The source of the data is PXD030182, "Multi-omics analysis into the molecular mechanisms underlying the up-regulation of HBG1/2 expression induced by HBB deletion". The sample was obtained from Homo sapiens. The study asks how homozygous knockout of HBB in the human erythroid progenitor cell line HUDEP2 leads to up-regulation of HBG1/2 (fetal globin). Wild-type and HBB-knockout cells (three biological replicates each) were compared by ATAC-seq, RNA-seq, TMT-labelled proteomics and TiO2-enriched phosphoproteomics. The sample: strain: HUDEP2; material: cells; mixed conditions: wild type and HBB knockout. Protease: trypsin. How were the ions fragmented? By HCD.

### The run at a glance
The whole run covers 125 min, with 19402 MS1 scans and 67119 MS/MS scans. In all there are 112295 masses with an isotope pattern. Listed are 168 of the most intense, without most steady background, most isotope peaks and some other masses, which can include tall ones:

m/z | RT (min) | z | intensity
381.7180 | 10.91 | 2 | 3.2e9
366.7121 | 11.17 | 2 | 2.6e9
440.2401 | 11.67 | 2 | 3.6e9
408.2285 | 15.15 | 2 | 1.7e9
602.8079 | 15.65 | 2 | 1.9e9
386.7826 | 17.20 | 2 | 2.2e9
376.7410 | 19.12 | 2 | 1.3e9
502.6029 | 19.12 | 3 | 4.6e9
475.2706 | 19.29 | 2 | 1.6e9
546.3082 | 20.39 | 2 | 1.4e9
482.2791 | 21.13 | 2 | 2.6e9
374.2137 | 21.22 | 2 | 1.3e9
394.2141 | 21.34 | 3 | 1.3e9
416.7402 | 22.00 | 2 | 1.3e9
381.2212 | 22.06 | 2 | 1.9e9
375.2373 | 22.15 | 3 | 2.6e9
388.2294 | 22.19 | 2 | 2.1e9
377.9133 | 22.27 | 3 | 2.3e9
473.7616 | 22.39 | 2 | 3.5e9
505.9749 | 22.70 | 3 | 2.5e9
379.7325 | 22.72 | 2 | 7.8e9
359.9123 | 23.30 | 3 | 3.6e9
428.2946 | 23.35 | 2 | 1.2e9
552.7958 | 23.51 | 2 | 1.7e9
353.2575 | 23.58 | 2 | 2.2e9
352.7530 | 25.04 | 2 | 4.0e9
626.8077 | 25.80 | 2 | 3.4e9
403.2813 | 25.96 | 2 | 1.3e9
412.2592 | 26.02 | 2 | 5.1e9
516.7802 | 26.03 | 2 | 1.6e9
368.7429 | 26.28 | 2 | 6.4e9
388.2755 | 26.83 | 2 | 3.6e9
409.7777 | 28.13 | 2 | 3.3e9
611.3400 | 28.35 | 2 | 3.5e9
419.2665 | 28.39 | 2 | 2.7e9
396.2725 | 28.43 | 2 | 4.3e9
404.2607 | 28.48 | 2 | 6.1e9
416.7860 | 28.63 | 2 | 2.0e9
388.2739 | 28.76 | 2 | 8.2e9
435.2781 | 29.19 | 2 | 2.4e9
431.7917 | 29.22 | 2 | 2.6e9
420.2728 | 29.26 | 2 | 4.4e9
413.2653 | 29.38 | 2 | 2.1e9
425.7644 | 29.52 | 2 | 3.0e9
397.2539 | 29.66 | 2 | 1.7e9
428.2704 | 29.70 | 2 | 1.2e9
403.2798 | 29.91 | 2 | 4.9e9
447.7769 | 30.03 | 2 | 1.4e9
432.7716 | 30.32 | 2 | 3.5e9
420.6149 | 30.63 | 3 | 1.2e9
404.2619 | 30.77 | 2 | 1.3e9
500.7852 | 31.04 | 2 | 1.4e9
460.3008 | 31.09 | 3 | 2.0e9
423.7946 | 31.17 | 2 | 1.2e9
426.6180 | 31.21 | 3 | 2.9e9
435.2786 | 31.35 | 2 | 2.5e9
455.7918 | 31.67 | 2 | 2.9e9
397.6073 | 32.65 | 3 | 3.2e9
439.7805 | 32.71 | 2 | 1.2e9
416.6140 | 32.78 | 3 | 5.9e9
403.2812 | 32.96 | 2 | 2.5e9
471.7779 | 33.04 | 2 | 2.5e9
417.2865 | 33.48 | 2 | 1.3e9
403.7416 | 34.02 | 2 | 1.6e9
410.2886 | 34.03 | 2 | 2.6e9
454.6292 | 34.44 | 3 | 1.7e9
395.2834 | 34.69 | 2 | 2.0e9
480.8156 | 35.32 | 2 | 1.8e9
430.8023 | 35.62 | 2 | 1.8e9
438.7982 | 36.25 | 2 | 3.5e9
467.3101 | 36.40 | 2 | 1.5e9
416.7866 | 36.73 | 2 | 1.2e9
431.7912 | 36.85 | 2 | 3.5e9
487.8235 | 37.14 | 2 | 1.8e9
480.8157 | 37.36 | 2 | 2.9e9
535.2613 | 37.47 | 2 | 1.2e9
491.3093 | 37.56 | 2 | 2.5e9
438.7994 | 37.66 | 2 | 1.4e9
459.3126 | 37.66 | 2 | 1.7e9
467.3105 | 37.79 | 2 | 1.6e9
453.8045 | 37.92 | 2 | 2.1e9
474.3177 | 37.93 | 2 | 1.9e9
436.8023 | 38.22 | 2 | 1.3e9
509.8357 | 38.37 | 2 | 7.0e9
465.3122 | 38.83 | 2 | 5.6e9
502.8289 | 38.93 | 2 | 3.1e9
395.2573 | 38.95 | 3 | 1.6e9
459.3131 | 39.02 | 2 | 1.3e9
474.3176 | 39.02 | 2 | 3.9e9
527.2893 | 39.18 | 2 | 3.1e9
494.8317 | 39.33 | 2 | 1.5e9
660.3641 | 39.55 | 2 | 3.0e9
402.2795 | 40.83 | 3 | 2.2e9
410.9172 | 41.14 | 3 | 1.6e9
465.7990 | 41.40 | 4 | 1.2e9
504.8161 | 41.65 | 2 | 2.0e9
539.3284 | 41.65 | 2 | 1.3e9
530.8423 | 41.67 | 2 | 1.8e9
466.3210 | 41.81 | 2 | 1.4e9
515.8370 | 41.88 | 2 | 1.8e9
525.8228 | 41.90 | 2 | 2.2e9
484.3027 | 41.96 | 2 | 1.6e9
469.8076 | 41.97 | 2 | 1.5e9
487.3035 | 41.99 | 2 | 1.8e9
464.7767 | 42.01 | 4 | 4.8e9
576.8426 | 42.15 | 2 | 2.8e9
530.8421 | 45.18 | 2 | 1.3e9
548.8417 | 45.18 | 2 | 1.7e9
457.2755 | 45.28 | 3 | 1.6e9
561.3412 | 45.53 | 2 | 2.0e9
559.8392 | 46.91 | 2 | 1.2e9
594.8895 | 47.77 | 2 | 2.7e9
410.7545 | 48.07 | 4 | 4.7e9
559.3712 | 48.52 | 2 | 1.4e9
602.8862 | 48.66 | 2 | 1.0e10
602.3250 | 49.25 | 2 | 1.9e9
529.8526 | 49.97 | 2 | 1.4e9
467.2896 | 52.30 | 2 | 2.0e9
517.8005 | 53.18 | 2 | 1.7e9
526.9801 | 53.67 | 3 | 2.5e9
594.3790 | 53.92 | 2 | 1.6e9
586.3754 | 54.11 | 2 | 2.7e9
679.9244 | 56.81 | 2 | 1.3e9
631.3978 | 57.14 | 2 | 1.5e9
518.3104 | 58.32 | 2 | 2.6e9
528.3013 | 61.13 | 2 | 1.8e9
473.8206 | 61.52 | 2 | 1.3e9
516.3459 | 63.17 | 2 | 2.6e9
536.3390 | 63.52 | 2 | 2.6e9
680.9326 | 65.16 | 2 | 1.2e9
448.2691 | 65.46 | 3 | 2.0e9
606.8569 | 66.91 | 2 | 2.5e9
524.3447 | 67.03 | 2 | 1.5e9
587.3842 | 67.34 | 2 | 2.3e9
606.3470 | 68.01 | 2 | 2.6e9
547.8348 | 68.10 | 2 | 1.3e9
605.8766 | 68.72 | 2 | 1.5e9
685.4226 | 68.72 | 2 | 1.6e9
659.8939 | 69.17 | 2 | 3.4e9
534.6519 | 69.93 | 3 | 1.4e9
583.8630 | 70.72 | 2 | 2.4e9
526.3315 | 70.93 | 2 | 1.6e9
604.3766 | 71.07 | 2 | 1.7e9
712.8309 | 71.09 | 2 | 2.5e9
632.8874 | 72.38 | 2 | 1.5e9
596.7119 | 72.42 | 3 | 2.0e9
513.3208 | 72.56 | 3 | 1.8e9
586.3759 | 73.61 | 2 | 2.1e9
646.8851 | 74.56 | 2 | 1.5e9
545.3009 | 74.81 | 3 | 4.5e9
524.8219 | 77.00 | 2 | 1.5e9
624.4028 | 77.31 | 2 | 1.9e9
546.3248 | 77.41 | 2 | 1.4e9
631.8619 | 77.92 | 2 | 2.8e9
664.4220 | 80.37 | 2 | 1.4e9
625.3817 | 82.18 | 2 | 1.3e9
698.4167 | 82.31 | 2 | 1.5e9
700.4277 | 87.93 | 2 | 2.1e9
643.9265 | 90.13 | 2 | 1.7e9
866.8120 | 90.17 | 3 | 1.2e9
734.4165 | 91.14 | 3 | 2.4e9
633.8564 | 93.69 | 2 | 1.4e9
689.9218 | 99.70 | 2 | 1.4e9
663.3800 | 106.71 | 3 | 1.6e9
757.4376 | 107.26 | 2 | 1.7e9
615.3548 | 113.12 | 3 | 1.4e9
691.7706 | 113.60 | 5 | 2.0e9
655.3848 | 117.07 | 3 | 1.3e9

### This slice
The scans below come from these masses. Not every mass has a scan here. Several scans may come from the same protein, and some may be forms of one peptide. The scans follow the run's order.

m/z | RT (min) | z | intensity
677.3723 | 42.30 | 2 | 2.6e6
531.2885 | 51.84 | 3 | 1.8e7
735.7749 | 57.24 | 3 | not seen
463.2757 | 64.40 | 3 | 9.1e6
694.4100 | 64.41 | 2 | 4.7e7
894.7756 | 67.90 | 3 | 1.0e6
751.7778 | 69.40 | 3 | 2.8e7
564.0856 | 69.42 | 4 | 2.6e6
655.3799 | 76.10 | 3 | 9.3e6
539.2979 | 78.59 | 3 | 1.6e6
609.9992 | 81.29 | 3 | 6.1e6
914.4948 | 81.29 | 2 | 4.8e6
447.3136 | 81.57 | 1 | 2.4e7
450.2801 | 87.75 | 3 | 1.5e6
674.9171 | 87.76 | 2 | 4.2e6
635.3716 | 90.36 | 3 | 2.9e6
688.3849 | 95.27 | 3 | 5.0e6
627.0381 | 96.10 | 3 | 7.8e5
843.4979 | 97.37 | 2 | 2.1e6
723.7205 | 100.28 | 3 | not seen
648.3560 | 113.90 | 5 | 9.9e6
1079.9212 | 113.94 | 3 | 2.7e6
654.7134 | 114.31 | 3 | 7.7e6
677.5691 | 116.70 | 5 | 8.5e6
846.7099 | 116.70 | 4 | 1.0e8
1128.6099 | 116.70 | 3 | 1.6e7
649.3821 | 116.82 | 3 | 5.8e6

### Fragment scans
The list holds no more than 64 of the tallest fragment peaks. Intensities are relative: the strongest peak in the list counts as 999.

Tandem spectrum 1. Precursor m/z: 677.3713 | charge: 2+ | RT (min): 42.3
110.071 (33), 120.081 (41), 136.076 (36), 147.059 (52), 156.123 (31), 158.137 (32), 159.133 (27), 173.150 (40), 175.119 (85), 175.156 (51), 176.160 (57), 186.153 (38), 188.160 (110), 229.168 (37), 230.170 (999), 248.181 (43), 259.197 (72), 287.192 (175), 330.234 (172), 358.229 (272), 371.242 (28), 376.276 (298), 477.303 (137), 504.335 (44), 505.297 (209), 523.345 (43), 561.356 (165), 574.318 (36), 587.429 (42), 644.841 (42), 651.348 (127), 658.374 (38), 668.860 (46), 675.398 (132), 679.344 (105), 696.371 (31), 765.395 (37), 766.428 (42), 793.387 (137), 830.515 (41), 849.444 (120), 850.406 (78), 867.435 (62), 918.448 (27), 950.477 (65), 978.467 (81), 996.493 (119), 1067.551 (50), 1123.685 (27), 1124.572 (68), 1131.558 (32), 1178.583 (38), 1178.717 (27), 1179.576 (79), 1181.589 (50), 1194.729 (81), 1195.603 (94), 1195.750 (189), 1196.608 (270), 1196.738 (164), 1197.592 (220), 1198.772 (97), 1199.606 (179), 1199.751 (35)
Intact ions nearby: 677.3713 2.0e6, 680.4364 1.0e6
Labelled peaks:
376.276  y1 +K[+229.1629]
504.335  y2 +Q
561.356  y3 +G
675.398  y4 +N
849.444  y5 +C[+71.0371]
1067.551  y7 +AF
287.192  b1 +[+229.1629]-G
358.229  b2 +A
505.297  b3 +F
679.344  b4 +C[+71.0371]
793.387  b5 +N
850.406  b6 +G
978.467  b7 +Q
658.374  y4-NH3
259.197  a1
330.234  a2
477.303  a3
651.348  a4
765.395  a5
950.477  a7
668.860  p-NH3 2+
120.081  imm(F)
230.170  whole tag
ID: [+229.1629]-GAFC[+71.0371]NGQK[+229.1629], strong
Source protein: Inositol monophosphatase 1 (IMPA1, P29218)

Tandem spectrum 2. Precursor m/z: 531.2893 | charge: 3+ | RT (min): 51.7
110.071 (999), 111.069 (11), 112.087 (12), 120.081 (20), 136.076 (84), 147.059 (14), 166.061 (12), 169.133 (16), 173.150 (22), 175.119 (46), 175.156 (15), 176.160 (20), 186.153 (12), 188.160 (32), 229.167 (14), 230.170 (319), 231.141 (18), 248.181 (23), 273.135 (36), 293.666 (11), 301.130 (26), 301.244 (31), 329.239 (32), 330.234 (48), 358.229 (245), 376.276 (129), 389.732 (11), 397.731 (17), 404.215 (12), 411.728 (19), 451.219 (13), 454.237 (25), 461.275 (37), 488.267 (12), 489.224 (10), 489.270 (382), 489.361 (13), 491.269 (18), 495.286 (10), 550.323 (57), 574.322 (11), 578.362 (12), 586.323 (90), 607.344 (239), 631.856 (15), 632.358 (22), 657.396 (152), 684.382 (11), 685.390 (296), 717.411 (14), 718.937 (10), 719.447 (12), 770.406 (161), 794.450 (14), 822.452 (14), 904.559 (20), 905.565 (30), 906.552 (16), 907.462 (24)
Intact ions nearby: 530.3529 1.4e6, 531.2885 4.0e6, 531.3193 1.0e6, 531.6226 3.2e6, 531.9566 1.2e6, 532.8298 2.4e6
Labelled peaks:
376.276  y1 +K[+229.1629]
550.323  y2 +C[+71.0371]
607.344  y3 +G
770.406  y4 +Y
907.462  y5 +H
454.237  y5 2+
358.229  b1 +[+229.1629]-Q
489.270  b2 +M
586.323  b3 +P
685.390  b4 +V
822.452  b5 +H
411.728  b5 2+
330.234  a1
461.275  a2
657.396  a4
794.450  a5
273.135  internal-HY-CO
301.130  internal-HY
110.071  imm(H)
136.076  imm(Y)
230.170  whole tag
ID: [+229.1629]-QMPVHYGC[+71.0371]K[+229.1629], strong
Source protein: 2-oxoisovalerate dehydrogenase subunit alpha, mitochondrial (BCKDHA, P12694)

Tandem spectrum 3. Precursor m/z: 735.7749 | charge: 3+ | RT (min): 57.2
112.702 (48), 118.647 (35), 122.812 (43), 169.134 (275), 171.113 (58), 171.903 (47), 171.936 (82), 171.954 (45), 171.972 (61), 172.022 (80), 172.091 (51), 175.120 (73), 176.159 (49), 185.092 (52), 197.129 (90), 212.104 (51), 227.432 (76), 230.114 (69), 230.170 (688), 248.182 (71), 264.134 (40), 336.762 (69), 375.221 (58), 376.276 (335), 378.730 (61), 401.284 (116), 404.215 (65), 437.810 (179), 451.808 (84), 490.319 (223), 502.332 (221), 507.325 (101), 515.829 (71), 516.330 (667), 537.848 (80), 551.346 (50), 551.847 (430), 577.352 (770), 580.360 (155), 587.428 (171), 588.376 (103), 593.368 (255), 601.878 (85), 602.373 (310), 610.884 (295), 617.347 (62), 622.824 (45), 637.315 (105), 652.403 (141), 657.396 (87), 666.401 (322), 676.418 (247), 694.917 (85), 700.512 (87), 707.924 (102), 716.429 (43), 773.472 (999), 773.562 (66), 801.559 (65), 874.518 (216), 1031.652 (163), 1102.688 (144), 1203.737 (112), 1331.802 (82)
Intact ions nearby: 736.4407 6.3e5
Labelled peaks:
376.276  y1 +K[+229.1629]
490.319  y2 +N
577.352  y3 +S
676.418  y4 +V
773.472  y5 +P
874.518  y6 +T
587.428  b1 +[+229.1629]-K[+229.1629]
700.512  b2 +L
801.559  b3 +T
401.284  b3 2+
451.808  b4 2+ +T
1031.652  b5 +E
516.330  b5 2+
1102.688  b6 +A
551.847  b6 2+
1203.737  b7 +T
602.373  b7 2+
1331.802  b8 +Q
666.401  b8 2+
378.730  y5-NH3 2+
507.325  b5-H2O 2+
593.368  b7-H2O 2+
657.396  b8-H2O 2+
707.924  b9-H2O 2+
773.562  a3
169.134  internal-PV-CO
197.129  internal-PV
212.104  internal-TQ-H2O
230.114  internal-TQ
230.170  whole tag
ID: [+229.1629]-K[+229.1629]LTTEATQTPVSNK[+229.1629], very strong
Source protein: Nucleolar and spindle-associated protein 1 (NUSAP1, Q9BXS6)

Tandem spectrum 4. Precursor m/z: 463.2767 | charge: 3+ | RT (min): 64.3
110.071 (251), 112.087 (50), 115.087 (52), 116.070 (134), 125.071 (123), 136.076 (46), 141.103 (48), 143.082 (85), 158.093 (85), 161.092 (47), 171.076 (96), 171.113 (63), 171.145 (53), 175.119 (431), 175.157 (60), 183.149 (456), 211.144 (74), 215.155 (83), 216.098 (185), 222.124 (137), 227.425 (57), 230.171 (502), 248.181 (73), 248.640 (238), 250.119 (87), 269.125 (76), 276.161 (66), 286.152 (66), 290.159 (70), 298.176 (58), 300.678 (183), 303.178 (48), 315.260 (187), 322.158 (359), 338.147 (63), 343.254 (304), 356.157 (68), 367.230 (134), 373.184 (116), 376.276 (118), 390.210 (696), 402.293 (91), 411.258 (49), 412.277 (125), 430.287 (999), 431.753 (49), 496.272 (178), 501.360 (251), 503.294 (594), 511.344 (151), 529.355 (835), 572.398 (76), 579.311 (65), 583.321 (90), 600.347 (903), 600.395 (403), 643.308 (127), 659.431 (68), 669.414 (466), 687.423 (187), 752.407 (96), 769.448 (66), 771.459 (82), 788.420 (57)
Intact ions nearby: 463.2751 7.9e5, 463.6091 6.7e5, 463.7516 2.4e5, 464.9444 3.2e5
Labelled peaks:
175.119  y1 +R
303.178  y2 +Q
390.210  y3 +S
503.294  y4 +I
600.347  y5 +P
300.678  y5 2+
788.420  y7 +ST
343.254  b1 +[+229.1629]-L
430.287  b2 +S
529.355  b3 +V
600.395  b4 +A
687.423  b5 +S
158.093  y1-NH3
286.152  y2-NH3
373.184  y3-NH3
583.321  y5-NH3
412.277  b2-H2O
511.344  b3-H2O
669.414  b5-H2O
315.260  a1
402.293  a2
501.360  a3
572.398  a4
659.431  a5
171.113  internal-VA
183.149  internal-PI-CO
211.144  internal-PI
216.098  internal-SQ
298.176  internal-PIS
112.087  imm(R-NH3)
230.171  whole tag
ID: [+229.1629]-LSVASTPISQR, very strong
Source protein: Nucleolar and spindle-associated protein 1 (NUSAP1, Q9BXS6)

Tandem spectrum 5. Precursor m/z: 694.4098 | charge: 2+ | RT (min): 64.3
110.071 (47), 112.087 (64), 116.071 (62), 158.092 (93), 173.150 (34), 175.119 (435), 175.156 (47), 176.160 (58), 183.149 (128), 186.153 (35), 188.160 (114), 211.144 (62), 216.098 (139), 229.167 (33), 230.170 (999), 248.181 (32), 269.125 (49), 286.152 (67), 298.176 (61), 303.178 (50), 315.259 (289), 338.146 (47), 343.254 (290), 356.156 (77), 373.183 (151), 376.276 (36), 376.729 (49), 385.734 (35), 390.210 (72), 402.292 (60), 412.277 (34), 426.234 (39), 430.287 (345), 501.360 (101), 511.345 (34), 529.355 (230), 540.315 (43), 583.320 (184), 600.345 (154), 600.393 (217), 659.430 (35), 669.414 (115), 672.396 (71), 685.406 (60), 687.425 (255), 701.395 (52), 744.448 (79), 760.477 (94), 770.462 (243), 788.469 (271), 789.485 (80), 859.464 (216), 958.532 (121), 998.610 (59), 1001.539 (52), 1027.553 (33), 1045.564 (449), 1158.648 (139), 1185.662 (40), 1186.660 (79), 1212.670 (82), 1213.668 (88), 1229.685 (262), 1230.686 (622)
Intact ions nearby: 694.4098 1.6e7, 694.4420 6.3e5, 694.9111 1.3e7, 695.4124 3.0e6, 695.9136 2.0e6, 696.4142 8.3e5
The same neutral mass as scan 4, at another charge and at about the same time. The peaks in common include that scan's b2, b3, b4, b5, y1, y2, y3 and y5.
Labelled peaks:
175.119  y1 +R
303.178  y2 +Q
390.210  y3 +S
600.345  y5 +PI
701.395  y6 +T
859.464  y8 +AS
958.532  y9 +V
1045.564  y10 +S
343.254  b1 +[+229.1629]-L
430.287  b2 +S
529.355  b3 +V
600.393  b4 +A
687.425  b5 +S
788.469  b6 +T
998.610  b8 +PI
158.092  y1-NH3
286.152  y2-NH3
373.183  y3-NH3
583.320  y5-NH3
1027.553  y10-H2O
412.277  b2-H2O
511.345  b3-H2O
669.414  b5-H2O
770.462  b6-H2O
315.259  a1
402.292  a2
501.360  a3
659.430  a5
760.477  a6
685.406  p-H2O 2+
183.149  internal-PI-CO
211.144  internal-PI
216.098  internal-SQ
298.176  internal-PIS
426.234  internal-PISQ
112.087  imm(R-NH3)
230.170  whole tag
ID: [+229.1629]-LSVASTPISQR, very strong
Source protein: Nucleolar and spindle-associated protein 1 (NUSAP1, Q9BXS6)

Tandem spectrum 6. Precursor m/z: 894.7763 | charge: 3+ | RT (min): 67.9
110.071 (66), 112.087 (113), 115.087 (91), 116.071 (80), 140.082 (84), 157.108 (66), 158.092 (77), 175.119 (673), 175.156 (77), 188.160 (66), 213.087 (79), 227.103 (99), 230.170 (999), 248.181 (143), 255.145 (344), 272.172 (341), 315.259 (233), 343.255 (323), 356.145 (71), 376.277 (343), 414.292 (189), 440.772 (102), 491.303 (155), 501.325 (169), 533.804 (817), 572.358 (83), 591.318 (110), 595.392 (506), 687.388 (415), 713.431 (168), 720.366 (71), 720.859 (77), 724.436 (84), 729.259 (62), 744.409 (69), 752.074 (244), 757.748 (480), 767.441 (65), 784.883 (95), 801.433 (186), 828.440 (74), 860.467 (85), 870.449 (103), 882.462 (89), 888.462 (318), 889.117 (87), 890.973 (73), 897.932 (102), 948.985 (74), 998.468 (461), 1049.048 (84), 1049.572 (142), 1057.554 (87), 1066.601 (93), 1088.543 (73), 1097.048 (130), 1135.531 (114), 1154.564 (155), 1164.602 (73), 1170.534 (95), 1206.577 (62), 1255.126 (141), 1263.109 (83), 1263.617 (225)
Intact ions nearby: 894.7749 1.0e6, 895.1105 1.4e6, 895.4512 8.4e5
Labelled peaks:
175.119  y1 +R
272.172  y2 +P
595.392  y5 +PLL
724.436  y6 +E
440.772  y7 2+ +R
1066.601  y9 +GE
533.804  y9 2+
591.318  y10 2+ +D
720.366  y12 2+ +EE
784.883  y13 2+ +E
897.932  y15 2+ +PE
998.468  y18 2+ +GGS
1170.534  y22 2+
343.255  b1 +[+229.1629]-L
414.292  b2 +A
501.325  b3 +S
572.358  b4 +A
687.388  b5 +D
744.409  b6 +G
801.433  b7 +G
888.462  b8 +S
157.108  y1-H2O
158.092  y1-NH3
255.145  y2-NH3
1049.572  y9-NH3
1164.602  y10-NH3
870.449  b8-H2O
315.259  a1
860.467  a8
227.103  internal-PE
356.145  internal-PEE
729.259  internal-PEEEED
112.087  imm(R-NH3)
230.170  whole tag
ID: [+229.1629]-LASADGGSPEEEEDGEREPLLPR, very strong
Source protein: Phosphatidylinositol 4-kinase type 2-beta (PI4K2B, Q8TCG2)

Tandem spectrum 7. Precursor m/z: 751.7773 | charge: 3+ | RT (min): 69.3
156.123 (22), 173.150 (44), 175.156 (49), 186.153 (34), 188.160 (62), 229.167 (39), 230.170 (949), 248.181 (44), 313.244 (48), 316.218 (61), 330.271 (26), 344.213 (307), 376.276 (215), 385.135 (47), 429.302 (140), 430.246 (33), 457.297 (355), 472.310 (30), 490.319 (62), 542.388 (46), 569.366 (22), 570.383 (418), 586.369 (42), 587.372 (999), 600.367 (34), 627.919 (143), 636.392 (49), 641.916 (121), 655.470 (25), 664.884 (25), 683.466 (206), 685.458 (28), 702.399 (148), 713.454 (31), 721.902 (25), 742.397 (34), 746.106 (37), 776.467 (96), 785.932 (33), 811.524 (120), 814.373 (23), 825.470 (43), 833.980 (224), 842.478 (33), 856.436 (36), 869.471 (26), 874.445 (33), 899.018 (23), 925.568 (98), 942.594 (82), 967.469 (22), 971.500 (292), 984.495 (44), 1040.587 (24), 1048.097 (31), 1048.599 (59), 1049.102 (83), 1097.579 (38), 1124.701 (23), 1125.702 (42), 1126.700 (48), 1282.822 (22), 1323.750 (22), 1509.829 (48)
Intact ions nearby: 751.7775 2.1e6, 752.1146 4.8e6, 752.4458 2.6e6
Labelled peaks:
376.276  y1 +K[+229.1629]
490.319  y2 +N
587.372  y3 +P
702.399  y4 +D
874.445  y6 +GD
971.500  y7 +P
664.884  y8 2+ +K[+229.1629]
721.902  y9 2+ +N
785.932  y10 2+ +Q
842.478  y11 2+ +I
899.018  y12 2+ +L
344.213  b1 +[+229.1629]-N
457.297  b2 +L
570.383  b3 +L
683.466  b4 +I
811.524  b5 +Q
925.568  b6 +N
1282.822  b7 +K[+229.1629]
641.916  b7 2+
776.467  b10 2+ +PGD
833.980  b11 2+ +D
472.310  y2-H2O
856.436  y6-H2O
825.470  b11-NH3 2+
316.218  a1
429.302  a2
542.388  a3
655.470  a4
746.106  p-NH3 3+
385.135  internal-PGDD
600.367  internal-QNK[+229.1629]
713.454  internal-IQNK[+229.1629]
230.170  whole tag
ID: [+229.1629]-NLLIQNK[+229.1629]PGDDPNK[+229.1629], very strong
Source protein: Nuclear pore complex protein Nup214 (NUP214, P35658)

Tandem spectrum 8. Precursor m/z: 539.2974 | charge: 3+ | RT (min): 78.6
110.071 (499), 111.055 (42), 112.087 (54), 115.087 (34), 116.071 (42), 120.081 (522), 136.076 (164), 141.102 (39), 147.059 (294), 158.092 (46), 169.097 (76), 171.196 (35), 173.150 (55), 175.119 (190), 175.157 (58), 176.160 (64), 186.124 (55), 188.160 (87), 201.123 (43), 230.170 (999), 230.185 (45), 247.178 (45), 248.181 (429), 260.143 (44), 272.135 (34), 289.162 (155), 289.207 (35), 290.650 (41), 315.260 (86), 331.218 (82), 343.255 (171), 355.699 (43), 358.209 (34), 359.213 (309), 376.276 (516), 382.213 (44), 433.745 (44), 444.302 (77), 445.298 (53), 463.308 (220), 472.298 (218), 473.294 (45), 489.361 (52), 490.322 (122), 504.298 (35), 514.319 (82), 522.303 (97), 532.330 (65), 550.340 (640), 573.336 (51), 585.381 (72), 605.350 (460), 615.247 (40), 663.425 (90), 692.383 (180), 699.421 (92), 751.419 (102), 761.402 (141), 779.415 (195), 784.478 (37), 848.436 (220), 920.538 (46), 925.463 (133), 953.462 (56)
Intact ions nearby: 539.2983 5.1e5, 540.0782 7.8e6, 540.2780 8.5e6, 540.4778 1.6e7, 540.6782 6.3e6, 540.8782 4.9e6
Labelled peaks:
376.276  y1 +K[+229.1629]
463.308  y2 +S
550.340  y3 +S
663.425  y4 +I
343.255  b1 +[+229.1629]-I
490.322  b2 +F
605.350  b3 +D
692.383  b4 +S
779.415  b5 +S
953.462  b6 +C[+71.0371]
445.298  y2-H2O
532.330  y3-H2O
761.402  b5-H2O
315.260  a1
751.419  a5
925.463  a6
120.081  imm(F)
230.170  whole tag
ID: [+229.1629]-IFDSSC[+71.0371]ISSK[+229.1629], strong
Source protein: WD repeat-containing protein 76 (WDR76, Q9H967)

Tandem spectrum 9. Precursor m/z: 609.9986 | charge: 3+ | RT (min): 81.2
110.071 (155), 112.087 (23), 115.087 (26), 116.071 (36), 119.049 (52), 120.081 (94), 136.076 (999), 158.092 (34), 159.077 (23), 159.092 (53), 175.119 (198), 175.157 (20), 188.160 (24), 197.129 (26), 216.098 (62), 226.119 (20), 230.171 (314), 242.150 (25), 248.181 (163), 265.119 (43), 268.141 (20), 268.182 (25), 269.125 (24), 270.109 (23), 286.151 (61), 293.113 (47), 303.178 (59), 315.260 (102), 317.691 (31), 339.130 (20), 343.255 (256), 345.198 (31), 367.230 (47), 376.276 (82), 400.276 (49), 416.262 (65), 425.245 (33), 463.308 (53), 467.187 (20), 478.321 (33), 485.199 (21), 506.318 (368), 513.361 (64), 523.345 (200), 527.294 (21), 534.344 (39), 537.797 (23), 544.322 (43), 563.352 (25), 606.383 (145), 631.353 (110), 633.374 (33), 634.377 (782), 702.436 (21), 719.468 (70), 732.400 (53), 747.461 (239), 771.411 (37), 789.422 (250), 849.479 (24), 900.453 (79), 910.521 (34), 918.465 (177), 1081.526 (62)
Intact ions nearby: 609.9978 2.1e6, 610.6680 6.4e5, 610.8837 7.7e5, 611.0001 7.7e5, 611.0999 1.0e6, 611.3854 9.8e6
Labelled peaks:
175.119  y1 +R
303.178  y2 +Q
416.262  y3 +I
544.322  y4 +Q
631.353  y5 +S
732.400  y6 +T
789.422  y7 +G
918.465  y8 +E
1081.526  y9 +Y
343.255  b1 +[+229.1629]-I
506.318  b2 +Y
634.377  b3 +Q
747.461  b4 +I
910.521  b5 +Y
158.092  y1-NH3
286.151  y2-NH3
527.294  y4-NH3
771.411  y7-H2O
900.453  y8-H2O
315.260  a1
478.321  a2
606.383  a3
719.468  a4
159.077  internal-GT
216.098  internal-SQ
242.150  internal-QI
265.119  internal-YE-CO
293.113  internal-YE
112.087  imm(R-NH3)
136.076  imm(Y)
230.171  whole tag
ID: [+229.1629]-IYQIYEGTSQIQR, very strong
Source protein: Medium-chain specific acyl-CoA dehydrogenase, mitochondrial (ACADM, P11310)

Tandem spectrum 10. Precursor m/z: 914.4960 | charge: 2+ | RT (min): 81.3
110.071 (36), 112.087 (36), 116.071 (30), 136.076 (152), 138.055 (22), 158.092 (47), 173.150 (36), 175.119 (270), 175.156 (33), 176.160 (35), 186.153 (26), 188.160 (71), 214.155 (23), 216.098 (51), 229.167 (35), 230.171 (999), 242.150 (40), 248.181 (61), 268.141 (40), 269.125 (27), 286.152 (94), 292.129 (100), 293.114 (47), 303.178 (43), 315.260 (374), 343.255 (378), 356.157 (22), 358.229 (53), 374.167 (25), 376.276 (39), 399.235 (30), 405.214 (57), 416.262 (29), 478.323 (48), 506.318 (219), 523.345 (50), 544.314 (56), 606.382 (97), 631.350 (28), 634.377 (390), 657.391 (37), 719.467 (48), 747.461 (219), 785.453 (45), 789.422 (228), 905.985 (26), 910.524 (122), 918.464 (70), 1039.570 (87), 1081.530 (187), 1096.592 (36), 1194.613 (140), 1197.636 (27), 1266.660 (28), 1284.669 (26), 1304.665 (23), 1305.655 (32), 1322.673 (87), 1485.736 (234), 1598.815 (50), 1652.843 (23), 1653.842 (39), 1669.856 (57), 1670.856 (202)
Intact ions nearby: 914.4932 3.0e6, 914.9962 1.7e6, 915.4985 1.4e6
Same neutral mass as scan 9, in a different charge state and at about the same time. The peaks in common include that scan's b5, y1, y2, y3, y5, y7, y8 and y9.
Labelled peaks:
175.119  y1 +R
303.178  y2 +Q
416.262  y3 +I
631.350  y5 +SQ
789.422  y7 +GT
918.464  y8 +E
1081.530  y9 +Y
1194.613  y10 +I
1322.673  y11 +Q
1485.736  y12 +Y
343.255  b1 +[+229.1629]-I
506.318  b2 +Y
634.377  b3 +Q
747.461  b4 +I
910.524  b5 +Y
1039.570  b6 +E
1096.592  b7 +G
1197.636  b8 +T
1284.669  b9 +S
158.092  y1-NH3
286.152  y2-NH3
399.235  y3-NH3
1304.665  y11-H2O
1305.655  y11-NH3
1266.660  b9-H2O
315.260  a1
478.323  a2
606.382  a3
719.467  a4
905.985  p-NH3 2+
214.155  internal-QI-CO
216.098  internal-SQ
242.150  internal-QI
292.129  internal-YQ
293.114  internal-YE
374.167  internal-GTSQ
405.214  internal-YQI
112.087  imm(R-NH3)
136.076  imm(Y)
230.171  whole tag
ID: [+229.1629]-IYQIYEGTSQIQR, very strong
Source protein: Medium-chain specific acyl-CoA dehydrogenase, mitochondrial (ACADM, P11310)

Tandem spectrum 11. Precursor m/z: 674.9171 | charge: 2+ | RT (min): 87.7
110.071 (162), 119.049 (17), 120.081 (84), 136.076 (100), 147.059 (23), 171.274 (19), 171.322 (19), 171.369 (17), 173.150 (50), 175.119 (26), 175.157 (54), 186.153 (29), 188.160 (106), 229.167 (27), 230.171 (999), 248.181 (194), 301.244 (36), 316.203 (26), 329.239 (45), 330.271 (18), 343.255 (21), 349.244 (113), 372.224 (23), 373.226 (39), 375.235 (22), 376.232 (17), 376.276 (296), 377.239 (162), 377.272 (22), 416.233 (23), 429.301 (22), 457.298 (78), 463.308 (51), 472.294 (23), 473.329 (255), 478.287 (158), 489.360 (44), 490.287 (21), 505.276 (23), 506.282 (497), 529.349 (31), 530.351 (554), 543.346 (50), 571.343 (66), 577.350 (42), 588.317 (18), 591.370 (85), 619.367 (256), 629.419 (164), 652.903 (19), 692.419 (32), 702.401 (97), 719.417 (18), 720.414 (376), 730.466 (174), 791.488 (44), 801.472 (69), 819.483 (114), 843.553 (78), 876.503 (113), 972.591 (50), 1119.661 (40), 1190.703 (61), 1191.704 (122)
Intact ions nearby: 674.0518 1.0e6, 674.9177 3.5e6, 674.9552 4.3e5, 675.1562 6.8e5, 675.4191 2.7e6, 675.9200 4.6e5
Labelled peaks:
376.276  y1 +K[+229.1629]
473.329  y2 +P
530.351  y3 +G
629.419  y4 +V
730.466  y5 +T
843.553  y6 +I
972.591  y7 +E
377.239  b1 +[+229.1629]-F
506.282  b2 +E
619.367  b3 +I
720.414  b4 +T
819.483  b5 +V
876.503  b6 +G
702.401  b4-H2O
801.472  b5-H2O
349.244  a1
478.287  a2
591.370  a3
692.419  a4
791.488  a5
120.081  imm(F)
230.171  whole tag
ID: [+229.1629]-FEITVGPK[+229.1629], very strong
Source protein: AP-3 complex subunit mu-2 (AP3M2, P53677)

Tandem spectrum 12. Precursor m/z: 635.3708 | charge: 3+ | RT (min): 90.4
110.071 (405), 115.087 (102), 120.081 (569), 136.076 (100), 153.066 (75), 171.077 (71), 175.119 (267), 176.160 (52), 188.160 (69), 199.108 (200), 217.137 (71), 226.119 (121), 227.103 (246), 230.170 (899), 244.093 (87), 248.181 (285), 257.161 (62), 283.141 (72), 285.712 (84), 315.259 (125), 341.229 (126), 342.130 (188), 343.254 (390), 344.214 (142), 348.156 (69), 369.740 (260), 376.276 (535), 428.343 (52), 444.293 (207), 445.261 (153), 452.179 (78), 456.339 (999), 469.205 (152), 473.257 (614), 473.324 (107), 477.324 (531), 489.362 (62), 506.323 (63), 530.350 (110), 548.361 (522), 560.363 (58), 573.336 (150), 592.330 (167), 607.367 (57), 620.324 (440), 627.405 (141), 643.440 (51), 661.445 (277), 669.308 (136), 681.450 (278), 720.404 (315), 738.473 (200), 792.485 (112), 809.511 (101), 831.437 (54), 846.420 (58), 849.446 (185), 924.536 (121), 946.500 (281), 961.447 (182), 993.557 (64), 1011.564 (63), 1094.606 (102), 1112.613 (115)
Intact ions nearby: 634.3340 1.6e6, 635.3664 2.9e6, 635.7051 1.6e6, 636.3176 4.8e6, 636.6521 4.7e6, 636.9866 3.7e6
Labelled peaks:
376.276  y1 +K[+229.1629]
477.324  y2 +T
548.361  y3 +A
661.445  y4 +L
792.485  y5 +M
343.254  b1 +[+229.1629]-I
456.339  b2 +I
681.450  b4 +PQ
738.473  b5 +G
809.511  b6 +A
924.536  b7 +D
1011.564  b8 +S
1112.613  b9 +T
530.350  y3-H2O
643.440  y4-H2O
993.557  b8-H2O
1094.606  b9-H2O
315.259  a1
428.343  a2
244.093  internal-GAD
283.141  internal-PQG
469.205  internal-PQGAD
230.170  whole tag
ID: [+229.1629]-IIPQGADSTMLATK[+229.1629], very strong
Source protein: Nuclear pore complex protein Nup214 (NUP214, P35658)
Apparently also in the isolation window: [+229.1629]-NEFPEDPEFEAVVR/3 at m/z 636.32, with y1 175.119, y4 444.293, b2 473.257, y5 573.336, b3 620.324, y6 720.404, b5 846.420, y7 849.446, y8 946.500, b6 961.447

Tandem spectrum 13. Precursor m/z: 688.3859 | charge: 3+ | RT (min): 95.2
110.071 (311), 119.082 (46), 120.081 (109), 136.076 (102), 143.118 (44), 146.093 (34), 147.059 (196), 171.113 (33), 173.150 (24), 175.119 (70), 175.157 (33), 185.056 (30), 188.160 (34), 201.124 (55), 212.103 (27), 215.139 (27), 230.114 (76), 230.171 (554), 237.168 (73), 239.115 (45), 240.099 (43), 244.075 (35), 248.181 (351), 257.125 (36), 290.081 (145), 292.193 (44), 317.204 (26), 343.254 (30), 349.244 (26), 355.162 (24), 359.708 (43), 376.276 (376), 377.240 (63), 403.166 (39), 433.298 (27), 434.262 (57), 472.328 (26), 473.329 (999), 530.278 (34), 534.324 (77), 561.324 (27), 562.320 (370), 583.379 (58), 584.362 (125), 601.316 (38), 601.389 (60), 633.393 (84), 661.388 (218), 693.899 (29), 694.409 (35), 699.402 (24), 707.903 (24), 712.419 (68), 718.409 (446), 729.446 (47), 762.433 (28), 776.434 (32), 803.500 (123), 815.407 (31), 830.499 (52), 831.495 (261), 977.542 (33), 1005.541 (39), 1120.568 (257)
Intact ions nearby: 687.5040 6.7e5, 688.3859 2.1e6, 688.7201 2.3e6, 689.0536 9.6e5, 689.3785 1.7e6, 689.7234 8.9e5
Labelled peaks:
376.276  y1 +K[+229.1629]
473.329  y2 +P
237.168  y2 2+
601.389  y3 +Q
729.446  y4 +Q
830.499  y5 +T
377.240  b1 +[+229.1629]-F
434.262  b2 +G
562.320  b3 +Q
661.388  b4 +V
718.409  b5 +G
831.495  b6 +L
1005.541  b7 +C[+71.0371]
1120.568  b8 +D
583.379  y3-H2O
584.362  y3-NH3
712.419  y4-NH3
349.244  a1
534.324  a3
633.393  a4
803.500  a6
977.542  a7
143.118  internal-GL-CO
171.113  internal-GL
212.103  internal-TQ-H2O
215.139  internal-LT
230.114  internal-TQ
257.125  internal-QQ
290.081  internal-C[+71.0371]D
403.166  internal-LC[+71.0371]D
120.081  imm(F)
230.171  whole tag
ID: [+229.1629]-FGQVGLC[+71.0371]DLTQQPK[+229.1629], strong
Source protein: WD repeat-containing protein 76 (WDR76, Q9H967)

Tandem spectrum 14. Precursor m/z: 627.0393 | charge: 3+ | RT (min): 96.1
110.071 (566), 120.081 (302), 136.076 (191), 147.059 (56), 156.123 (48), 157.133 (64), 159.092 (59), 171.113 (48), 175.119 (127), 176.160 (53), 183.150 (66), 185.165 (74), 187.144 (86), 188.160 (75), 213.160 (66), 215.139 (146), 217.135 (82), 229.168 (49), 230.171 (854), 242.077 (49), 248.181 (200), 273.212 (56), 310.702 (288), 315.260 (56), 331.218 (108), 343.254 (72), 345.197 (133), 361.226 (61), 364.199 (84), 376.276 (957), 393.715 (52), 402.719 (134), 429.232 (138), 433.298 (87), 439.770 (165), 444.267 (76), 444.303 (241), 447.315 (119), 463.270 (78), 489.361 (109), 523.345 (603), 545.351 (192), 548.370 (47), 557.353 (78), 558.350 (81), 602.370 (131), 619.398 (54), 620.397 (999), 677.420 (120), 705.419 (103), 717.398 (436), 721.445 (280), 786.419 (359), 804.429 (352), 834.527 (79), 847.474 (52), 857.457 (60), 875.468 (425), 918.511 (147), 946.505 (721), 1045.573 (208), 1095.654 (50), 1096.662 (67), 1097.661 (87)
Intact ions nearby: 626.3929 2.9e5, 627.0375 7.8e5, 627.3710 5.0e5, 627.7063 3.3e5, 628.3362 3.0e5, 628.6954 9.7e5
Labelled peaks:
376.276  y1 +K[+229.1629]
523.345  y2 +F
620.397  y3 +P
310.702  y3 2+
721.445  y4 +T
361.226  y4 2+
834.527  y5 +I
331.218  b1 +[+229.1629]-T
444.303  b2 +I
545.351  b3 +T
602.370  b4 +G
717.398  b5 +N[+0.9840]
804.429  b6 +S
875.468  b7 +A
946.505  b8 +A
1045.573  b9 +V
786.419  b6-H2O
857.457  b7-H2O
847.474  a7
918.511  a8
171.113  internal-AV
185.165  internal-VI-CO
187.144  internal-IT-CO
213.160  internal-VI
215.139  internal-IT
120.081  imm(F)
230.171  whole tag
ID: [+229.1629]-TITGN[+0.9840]SAAVITPFK[+229.1629], very strong
Source protein: Nucleolar and spindle-associated protein 1 (NUSAP1, Q9BXS6)

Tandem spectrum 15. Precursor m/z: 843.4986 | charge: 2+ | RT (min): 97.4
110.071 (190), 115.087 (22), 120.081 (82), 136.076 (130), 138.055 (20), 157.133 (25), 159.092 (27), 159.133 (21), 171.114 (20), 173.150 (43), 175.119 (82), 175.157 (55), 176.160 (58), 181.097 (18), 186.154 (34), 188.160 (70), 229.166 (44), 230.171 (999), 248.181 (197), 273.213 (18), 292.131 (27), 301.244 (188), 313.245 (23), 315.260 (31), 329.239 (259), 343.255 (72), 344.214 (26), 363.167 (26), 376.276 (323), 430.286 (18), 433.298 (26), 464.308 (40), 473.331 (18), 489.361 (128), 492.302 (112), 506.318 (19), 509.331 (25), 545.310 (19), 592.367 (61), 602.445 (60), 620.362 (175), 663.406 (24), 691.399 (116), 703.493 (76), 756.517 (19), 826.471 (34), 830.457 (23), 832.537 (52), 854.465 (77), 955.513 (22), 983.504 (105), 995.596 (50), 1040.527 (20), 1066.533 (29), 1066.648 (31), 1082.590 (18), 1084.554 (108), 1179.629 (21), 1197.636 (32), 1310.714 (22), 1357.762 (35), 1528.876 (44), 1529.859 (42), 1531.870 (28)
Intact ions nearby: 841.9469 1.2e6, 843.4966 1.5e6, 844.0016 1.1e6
Labelled peaks:
376.276  y1 +K[+229.1629]
489.361  y2 +L
602.445  y3 +I
703.493  y4 +T
832.537  y5 +E
995.596  y6 +Y
1357.762  y9 +YQA
329.239  b1 +[+229.1629]-V
492.302  b2 +Y
620.362  b3 +Q
691.399  b4 +A
854.465  b5 +Y
983.504  b6 +E
1084.554  b7 +T
1197.636  b8 +I
1310.714  b9 +L
1066.533  b7-H2O
1179.629  b8-H2O
301.244  a1
464.308  a2
592.367  a3
663.406  a4
826.471  a5
955.513  a6
292.131  internal-YQ
363.167  internal-YQA
136.076  imm(Y)
230.171  whole tag
ID: [+229.1629]-VYQAYETILK[+229.1629], very strong
Source protein: AP-1 complex subunit beta-1 (AP1B1, Q10567)

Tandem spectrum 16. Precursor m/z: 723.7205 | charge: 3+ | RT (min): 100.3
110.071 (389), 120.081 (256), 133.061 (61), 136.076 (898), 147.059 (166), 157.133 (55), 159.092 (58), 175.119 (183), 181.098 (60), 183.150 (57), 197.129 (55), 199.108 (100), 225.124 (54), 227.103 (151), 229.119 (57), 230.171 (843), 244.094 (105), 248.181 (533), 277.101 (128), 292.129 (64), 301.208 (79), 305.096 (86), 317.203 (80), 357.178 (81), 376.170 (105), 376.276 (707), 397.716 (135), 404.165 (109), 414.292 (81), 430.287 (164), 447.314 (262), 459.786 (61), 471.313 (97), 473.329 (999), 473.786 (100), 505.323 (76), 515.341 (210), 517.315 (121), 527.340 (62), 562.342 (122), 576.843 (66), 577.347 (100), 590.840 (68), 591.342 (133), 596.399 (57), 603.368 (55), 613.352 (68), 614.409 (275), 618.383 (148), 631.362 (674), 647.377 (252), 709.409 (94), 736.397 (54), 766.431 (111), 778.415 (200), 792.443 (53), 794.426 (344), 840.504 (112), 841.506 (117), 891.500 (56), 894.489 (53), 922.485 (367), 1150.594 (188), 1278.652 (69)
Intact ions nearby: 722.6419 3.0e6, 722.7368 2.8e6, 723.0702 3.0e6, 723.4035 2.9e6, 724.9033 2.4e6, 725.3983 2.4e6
Labelled peaks:
376.276  y1 +K[+229.1629]
473.329  y2 +P
647.377  y3 +C[+71.0371]
778.415  y4 +M
891.500  y5 +L
317.203  b1 +[+229.1629]-S
430.287  b2 +L
517.315  b3 +S
631.362  b4 +N
794.426  b5 +Y
922.485  b6 +Q
1150.594  b8 +LD
1278.652  b9 +Q
613.352  b4-H2O
603.368  a4
766.431  a5
894.489  a6
229.119  internal-LD
244.094  internal-DQ
292.129  internal-YQ
357.178  internal-QLD
136.076  imm(Y)
230.171  whole tag
ID: [+229.1629]-SLSNYQLDQLMC[+71.0371]PK[+229.1629], strong
Source protein: WD repeat-containing protein 76 (WDR76, Q9H967)

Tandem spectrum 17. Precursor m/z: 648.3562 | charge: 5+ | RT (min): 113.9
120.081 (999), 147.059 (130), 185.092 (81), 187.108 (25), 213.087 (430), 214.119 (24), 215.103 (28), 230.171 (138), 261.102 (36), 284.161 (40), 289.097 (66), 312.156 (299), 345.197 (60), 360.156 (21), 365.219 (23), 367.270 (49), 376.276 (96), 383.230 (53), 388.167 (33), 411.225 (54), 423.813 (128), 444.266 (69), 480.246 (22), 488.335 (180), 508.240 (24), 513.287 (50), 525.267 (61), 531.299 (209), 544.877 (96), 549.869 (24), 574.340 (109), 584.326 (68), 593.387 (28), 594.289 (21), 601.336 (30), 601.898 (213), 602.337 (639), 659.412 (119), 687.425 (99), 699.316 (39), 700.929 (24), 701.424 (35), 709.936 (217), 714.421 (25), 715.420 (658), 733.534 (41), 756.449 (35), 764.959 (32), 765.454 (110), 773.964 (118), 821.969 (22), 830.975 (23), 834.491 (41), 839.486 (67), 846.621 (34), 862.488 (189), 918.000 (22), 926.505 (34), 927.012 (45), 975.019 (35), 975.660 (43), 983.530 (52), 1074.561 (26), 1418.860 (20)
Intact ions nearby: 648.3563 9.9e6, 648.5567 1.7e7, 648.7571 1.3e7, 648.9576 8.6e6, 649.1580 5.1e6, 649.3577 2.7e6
Labelled peaks:
376.276  y1 +K[+229.1629]
733.534  y2 +K[+229.1629]
367.270  y2 2+
846.621  y3 +L
423.813  y3 2+
975.660  y4 +E
488.335  y4 2+
544.877  y5 2+ +L
601.898  y6 2+ +N
659.412  y7 2+ +D
1418.860  y8 +T
709.936  y8 2+
773.964  y9 2+ +Q
839.486  y10 2+ +M
926.505  y11 2+ +C[+71.0371]
983.530  y12 2+ +N
345.197  b1 +[+229.1629]-D
444.266  b2 +V
531.299  b3 +S
602.337  b4 +A
715.420  b5 +L
862.488  b6 +F
1074.561  b8 +PD
593.387  y6-NH3 2+
700.929  y8-H2O 2+
701.424  y8-NH3 2+
764.959  y9-H2O 2+
765.454  y9-NH3 2+
830.975  y10-NH3 2+
918.000  y11-NH3 2+
975.019  y12-NH3 2+
513.287  b3-H2O
584.326  b4-H2O
574.340  a4
687.425  a5
834.491  a6
185.092  internal-PD-CO
187.108  internal-VS
213.087  internal-PD
214.119  internal-VN
215.103  internal-DV
261.102  internal-NC[+71.0371]-CO
289.097  internal-NC[+71.0371]
312.156  internal-PDV
360.156  internal-FPD
388.167  internal-VNC[+71.0371]
411.225  internal-PDVV
525.267  internal-PDVVN
699.316  internal-PDVVNC[+71.0371]
120.081  imm(F)
230.171  whole tag
927.012  y11 2+ iso1
ID: [+229.1629]-DVSALFPDVVNC[+71.0371]MQTDNLELK[+229.1629]K[+229.1629], strong
Source protein: AP-1 complex subunit beta-1 (AP1B1, Q10567)

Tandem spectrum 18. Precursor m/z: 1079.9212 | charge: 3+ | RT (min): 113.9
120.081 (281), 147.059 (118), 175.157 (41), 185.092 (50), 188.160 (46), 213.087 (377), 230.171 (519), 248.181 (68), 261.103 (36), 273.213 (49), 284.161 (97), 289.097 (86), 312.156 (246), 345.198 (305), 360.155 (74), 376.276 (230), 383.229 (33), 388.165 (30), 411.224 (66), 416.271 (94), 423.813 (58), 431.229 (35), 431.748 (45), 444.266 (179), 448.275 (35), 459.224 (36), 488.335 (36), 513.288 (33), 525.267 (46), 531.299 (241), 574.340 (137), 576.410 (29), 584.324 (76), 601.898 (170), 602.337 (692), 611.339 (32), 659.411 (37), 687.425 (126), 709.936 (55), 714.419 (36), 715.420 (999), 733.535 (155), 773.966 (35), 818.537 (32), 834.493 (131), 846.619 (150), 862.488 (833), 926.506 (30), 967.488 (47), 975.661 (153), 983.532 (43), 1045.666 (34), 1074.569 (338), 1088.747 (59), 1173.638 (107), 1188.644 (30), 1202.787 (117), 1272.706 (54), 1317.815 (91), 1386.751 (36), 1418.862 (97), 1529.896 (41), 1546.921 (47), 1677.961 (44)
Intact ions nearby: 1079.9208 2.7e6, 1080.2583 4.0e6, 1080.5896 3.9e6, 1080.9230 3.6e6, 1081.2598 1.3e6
The same neutral mass as scan 17, at another charge and at about the same time. Recurring here: that scan's y4 2+, y6 2+, y7 2+, y8, y8 2+, y9 2+, y11 2+ and y12 2+.
Labelled peaks:
376.276  y1 +K[+229.1629]
733.535  y2 +K[+229.1629]
846.619  y3 +L
423.813  y3 2+
975.661  y4 +E
488.335  y4 2+
1088.747  y5 +L
1202.787  y6 +N
601.898  y6 2+
1317.815  y7 +D
659.411  y7 2+
1418.862  y8 +T
709.936  y8 2+
1546.921  y9 +Q
773.966  y9 2+
1677.961  y10 +M
926.506  y11 2+ +C[+71.0371]
983.532  y12 2+ +N
1188.644  y16 2+
345.198  b1 +[+229.1629]-D
444.266  b2 +V
531.299  b3 +S
602.337  b4 +A
715.420  b5 +L
862.488  b6 +F
1074.569  b8 +PD
1173.638  b9 +V
1272.706  b10 +V
1386.751  b11 +N
1529.896  y9-NH3
513.288  b3-H2O
584.324  b4-H2O
416.271  a2
574.340  a4
687.425  a5
834.493  a6
185.092  internal-PD-CO
213.087  internal-PD
261.103  internal-NC[+71.0371]-CO
289.097  internal-NC[+71.0371]
312.156  internal-PDV
360.155  internal-FPD
388.165  internal-VNC[+71.0371]
411.224  internal-PDVV
459.224  internal-FPDV
525.267  internal-PDVVN
120.081  imm(F)
230.171  whole tag
ID: [+229.1629]-DVSALFPDVVNC[+71.0371]MQTDNLELK[+229.1629]K[+229.1629], strong
Source protein: AP-1 complex subunit beta-1 (AP1B1, Q10567)

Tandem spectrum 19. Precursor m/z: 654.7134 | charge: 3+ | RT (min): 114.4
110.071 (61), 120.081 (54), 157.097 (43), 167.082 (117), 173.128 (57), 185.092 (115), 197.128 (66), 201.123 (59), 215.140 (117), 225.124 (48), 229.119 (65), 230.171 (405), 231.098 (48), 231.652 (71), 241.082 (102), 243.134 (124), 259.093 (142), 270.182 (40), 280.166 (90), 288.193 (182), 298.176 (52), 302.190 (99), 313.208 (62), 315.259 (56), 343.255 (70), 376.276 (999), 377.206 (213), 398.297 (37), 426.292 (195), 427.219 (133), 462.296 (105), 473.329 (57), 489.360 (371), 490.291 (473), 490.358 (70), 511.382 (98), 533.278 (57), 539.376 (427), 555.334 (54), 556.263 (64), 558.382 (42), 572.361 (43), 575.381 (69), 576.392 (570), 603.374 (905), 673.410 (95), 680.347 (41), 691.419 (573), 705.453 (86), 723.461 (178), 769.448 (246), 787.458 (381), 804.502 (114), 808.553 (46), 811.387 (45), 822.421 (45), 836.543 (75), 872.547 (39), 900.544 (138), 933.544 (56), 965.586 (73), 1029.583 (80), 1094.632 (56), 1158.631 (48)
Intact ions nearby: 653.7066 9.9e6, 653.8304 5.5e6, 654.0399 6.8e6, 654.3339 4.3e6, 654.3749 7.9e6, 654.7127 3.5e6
Labelled peaks:
376.276  y1 +K[+229.1629]
489.360  y2 +L
576.392  y3 +S
691.419  y4 +D
804.502  y5 +L
933.544  y6 +E
377.206  b1 +[+229.1629]-M[+15.9949]
490.291  b2 +I
603.374  b3 +I
787.458  b5 +PS
900.544  b6 +L
1029.583  b7 +E
1158.631  b8 +E
558.382  y3-H2O
673.410  y4-H2O
426.292  b2-CH4SO
539.376  b3-CH4SO
723.461  b5-CH4SO
769.448  b5-H2O
836.543  b6-CH4SO
965.586  b7-CH4SO
1094.632  b8-CH4SO
462.296  a2
575.381  a3
872.547  a6
157.097  internal-PS-CO
167.082  internal-PS-H2O
173.128  internal-SL-CO
185.092  internal-PS
201.123  internal-SL
215.140  internal-LE-CO
225.124  internal-LE-H2O
229.119  internal-LD
231.098  internal-EE-CO
241.082  internal-EE-H2O
243.134  internal-LE
259.093  internal-EE
280.166  internal-IPS-H2O
298.176  internal-IPS
427.219  internal-PSLE
556.263  internal-PSLEE
230.171  whole tag
ID: [+229.1629]-M[+15.9949]IIPSLEELDSLK[+229.1629], very strong
Source protein: Nucleolar and spindle-associated protein 1 (NUSAP1, Q9BXS6)

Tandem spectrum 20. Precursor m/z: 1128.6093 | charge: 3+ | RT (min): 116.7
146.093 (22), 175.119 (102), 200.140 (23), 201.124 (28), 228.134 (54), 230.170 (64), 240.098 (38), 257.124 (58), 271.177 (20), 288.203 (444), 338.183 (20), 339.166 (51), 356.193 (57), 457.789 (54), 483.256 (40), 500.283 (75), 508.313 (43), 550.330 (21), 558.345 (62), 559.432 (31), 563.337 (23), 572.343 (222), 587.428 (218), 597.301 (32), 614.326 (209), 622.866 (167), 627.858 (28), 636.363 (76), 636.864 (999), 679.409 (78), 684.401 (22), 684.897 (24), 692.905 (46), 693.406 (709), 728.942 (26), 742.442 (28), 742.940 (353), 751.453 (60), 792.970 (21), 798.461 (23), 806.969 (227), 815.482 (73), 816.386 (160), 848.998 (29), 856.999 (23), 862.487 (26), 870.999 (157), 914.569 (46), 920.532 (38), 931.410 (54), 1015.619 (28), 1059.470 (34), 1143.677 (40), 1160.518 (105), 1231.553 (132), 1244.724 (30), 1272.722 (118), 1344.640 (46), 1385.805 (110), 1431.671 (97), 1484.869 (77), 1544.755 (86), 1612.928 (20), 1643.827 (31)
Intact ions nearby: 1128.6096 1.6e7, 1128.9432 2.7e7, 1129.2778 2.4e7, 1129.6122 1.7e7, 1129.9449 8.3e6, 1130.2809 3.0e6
Labelled peaks:
175.119  y1 +R
288.203  y2 +L
500.283  y4 +PD
614.326  y5 +N
816.386  y7 +SD
931.410  y8 +D
1059.470  y9 +Q
1160.518  y10 +T
1231.553  y11 +A
1344.640  y12 +L
1431.671  y13 +S
1544.755  y14 +L
1643.827  y15 +V
587.428  b1 +[+229.1629]-K[+229.1629]
914.569  b4 +PTE
457.789  b4 2+
1015.619  b5 +T
508.313  b5 2+
1143.677  b6 +Q
572.343  b6 2+
1272.722  b7 +E
636.864  b7 2+
1385.805  b8 +L
693.406  b8 2+
1484.869  b9 +V
742.940  b9 2+
1612.928  b10 +Q
806.969  b10 2+
870.999  b11 2+ +Q
920.532  b12 2+ +V
271.177  y2-NH3
483.256  y4-NH3
597.301  y5-NH3
563.337  b6-H2O 2+
627.858  b7-H2O 2+
684.401  b8-H2O 2+
684.897  b8-NH3 2+
798.461  b10-NH3 2+
862.487  b11-NH3 2+
559.432  a1
1244.724  a7
200.140  internal-VQ-CO
201.124  internal-LS
228.134  internal-VQ
257.124  internal-QQ
356.193  internal-VQQ
230.170  whole tag
ID: [+229.1629]-K[+229.1629]PTETQELVQQVLSLATQDSDNPDLR, very strong
Source protein: AP-1 complex subunit beta-1 (AP1B1, Q10567)

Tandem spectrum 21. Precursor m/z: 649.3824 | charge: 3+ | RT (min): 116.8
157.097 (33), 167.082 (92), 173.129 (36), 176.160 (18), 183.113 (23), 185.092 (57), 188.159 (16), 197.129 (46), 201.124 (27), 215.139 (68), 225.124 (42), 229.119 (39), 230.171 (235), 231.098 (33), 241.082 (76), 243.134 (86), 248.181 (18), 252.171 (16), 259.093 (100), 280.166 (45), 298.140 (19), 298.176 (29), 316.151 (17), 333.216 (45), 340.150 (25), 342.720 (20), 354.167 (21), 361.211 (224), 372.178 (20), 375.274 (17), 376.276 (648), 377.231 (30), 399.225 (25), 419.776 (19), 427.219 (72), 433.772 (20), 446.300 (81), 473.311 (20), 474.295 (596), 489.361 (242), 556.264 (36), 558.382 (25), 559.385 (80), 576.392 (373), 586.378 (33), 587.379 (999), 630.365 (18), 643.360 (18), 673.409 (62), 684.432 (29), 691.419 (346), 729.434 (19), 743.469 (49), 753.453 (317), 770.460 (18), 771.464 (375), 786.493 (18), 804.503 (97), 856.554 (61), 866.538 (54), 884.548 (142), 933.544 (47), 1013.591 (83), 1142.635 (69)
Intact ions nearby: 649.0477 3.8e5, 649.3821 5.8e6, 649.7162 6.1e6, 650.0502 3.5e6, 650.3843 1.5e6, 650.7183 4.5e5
Relative to scan 19, this peptide measures about 15.99 Da lighter. Shared peaks include scan 19's y1, y2, y3, y4, y5 and y6. Shifted by that mass: scan 19's b1 to 361.211, b2 to 474.295, b3 to 587.379, b5 to 771.464, b6 to 884.548.
Labelled peaks:
376.276  y1 +K[+229.1629]
489.361  y2 +L
576.392  y3 +S
691.419  y4 +D
804.503  y5 +L
933.544  y6 +E
361.211  b1 +[+229.1629]-M
474.295  b2 +I
587.379  b3 +I
684.432  b4 +P
771.464  b5 +S
884.548  b6 +L
1013.591  b7 +E
1142.635  b8 +E
558.382  y3-H2O
673.409  y4-H2O
786.493  y5-H2O
753.453  b5-H2O
866.538  b6-H2O
333.216  a1
446.300  a2
559.385  a3
743.469  a5
856.554  a6
157.097  internal-PS-CO
167.082  internal-PS-H2O
173.129  internal-SL-CO
183.113  internal-SL-H2O
185.092  internal-PS
201.124  internal-SL
215.139  internal-LE-CO
225.124  internal-LE-H2O
229.119  internal-LD
231.098  internal-EE-CO
241.082  internal-EE-H2O
243.134  internal-LE
259.093  internal-EE
280.166  internal-IPS-H2O
298.140  internal-LDS-H2O
298.176  internal-IPS
316.151  internal-LDS
354.167  internal-LEE-H2O
372.178  internal-LEE
427.219  internal-PSLE
556.264  internal-PSLEE
230.171  whole tag
ID: [+229.1629]-MIIPSLEELDSLK[+229.1629], very strong
Source protein: Nucleolar and spindle-associated protein 1 (NUSAP1, Q9BXS6)

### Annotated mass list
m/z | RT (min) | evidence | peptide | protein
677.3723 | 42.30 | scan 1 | [+229.1629]-GAFC[+71.0371]NGQK[+229.1629] | IMPA1
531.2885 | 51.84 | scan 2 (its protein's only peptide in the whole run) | [+229.1629]-QMPVHYGC[+71.0371]K[+229.1629] | BCKDHA (rests on one peptide)
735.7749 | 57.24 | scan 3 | [+229.1629]-K[+229.1629]LTTEATQTPVSNK[+229.1629] | NUSAP1
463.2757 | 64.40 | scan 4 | [+229.1629]-LSVASTPISQR | NUSAP1
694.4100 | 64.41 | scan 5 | [+229.1629]-LSVASTPISQR | NUSAP1
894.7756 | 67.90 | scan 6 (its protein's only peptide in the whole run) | [+229.1629]-LASADGGSPEEEEDGEREPLLPR | PI4K2B (rests on one peptide)
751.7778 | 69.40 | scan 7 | [+229.1629]-NLLIQNK[+229.1629]PGDDPNK[+229.1629] | NUP214
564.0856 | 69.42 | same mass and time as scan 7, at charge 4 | [+229.1629]-NLLIQNK[+229.1629]PGDDPNK[+229.1629] | NUP214
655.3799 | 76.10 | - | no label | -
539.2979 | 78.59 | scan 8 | [+229.1629]-IFDSSC[+71.0371]ISSK[+229.1629] | WDR76
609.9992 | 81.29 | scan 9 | [+229.1629]-IYQIYEGTSQIQR | ACADM
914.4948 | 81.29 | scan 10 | [+229.1629]-IYQIYEGTSQIQR | ACADM
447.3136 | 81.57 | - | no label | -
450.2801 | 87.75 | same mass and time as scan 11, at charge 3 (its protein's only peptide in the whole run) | [+229.1629]-FEITVGPK[+229.1629] | AP3M2 (rests on one peptide)
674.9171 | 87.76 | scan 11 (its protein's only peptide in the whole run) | [+229.1629]-FEITVGPK[+229.1629] | AP3M2 (rests on one peptide)
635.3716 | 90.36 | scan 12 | [+229.1629]-IIPQGADSTMLATK[+229.1629] | NUP214
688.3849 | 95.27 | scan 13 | [+229.1629]-FGQVGLC[+71.0371]DLTQQPK[+229.1629] | WDR76
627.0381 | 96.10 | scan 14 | [+229.1629]-TITGN[+0.9840]SAAVITPFK[+229.1629] | NUSAP1
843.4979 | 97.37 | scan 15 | [+229.1629]-VYQAYETILK[+229.1629] | AP1B1
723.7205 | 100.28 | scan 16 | [+229.1629]-SLSNYQLDQLMC[+71.0371]PK[+229.1629] | WDR76
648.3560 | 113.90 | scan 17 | [+229.1629]-DVSALFPDVVNC[+71.0371]MQTDNLELK[+229.1629]K[+229.1629] | AP1B1
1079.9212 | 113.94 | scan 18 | [+229.1629]-DVSALFPDVVNC[+71.0371]MQTDNLELK[+229.1629]K[+229.1629] | AP1B1
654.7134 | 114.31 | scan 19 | [+229.1629]-M[+15.9949]IIPSLEELDSLK[+229.1629] | NUSAP1
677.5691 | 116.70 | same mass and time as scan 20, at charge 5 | [+229.1629]-K[+229.1629]PTETQELVQQVLSLATQDSDNPDLR | AP1B1
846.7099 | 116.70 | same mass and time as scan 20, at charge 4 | [+229.1629]-K[+229.1629]PTETQELVQQVLSLATQDSDNPDLR | AP1B1
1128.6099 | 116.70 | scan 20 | [+229.1629]-K[+229.1629]PTETQELVQQVLSLATQDSDNPDLR | AP1B1
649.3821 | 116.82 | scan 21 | [+229.1629]-MIIPSLEELDSLK[+229.1629] | NUSAP1

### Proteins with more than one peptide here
- Scans 3, 4, 5, 14, 19 and 21: 4 peptides of Nucleolar and spindle-associated protein 1 (NUSAP1, Q9BXS6). These scans cover residues 1-13, 239-249 and 328-354 of its 441 residues.
- Scans 7 and 12: 2 peptides of Nuclear pore complex protein Nup214 (NUP214, P35658). These scans cover residues 66-79 and 1060-1073 of its 2090 residues.
- Scans 8, 13 and 16: 3 peptides of WD repeat-containing protein 76 (WDR76, Q9H967). These scans cover residues 55-68, 336-349 and 522-531 of its 626 residues.
- Scans 15, 17, 18 and 20: 3 peptides of AP-1 complex subunit beta-1 (AP1B1, Q10567). These scans cover residues 46-67, 495-520 and 939-948 of its 949 residues.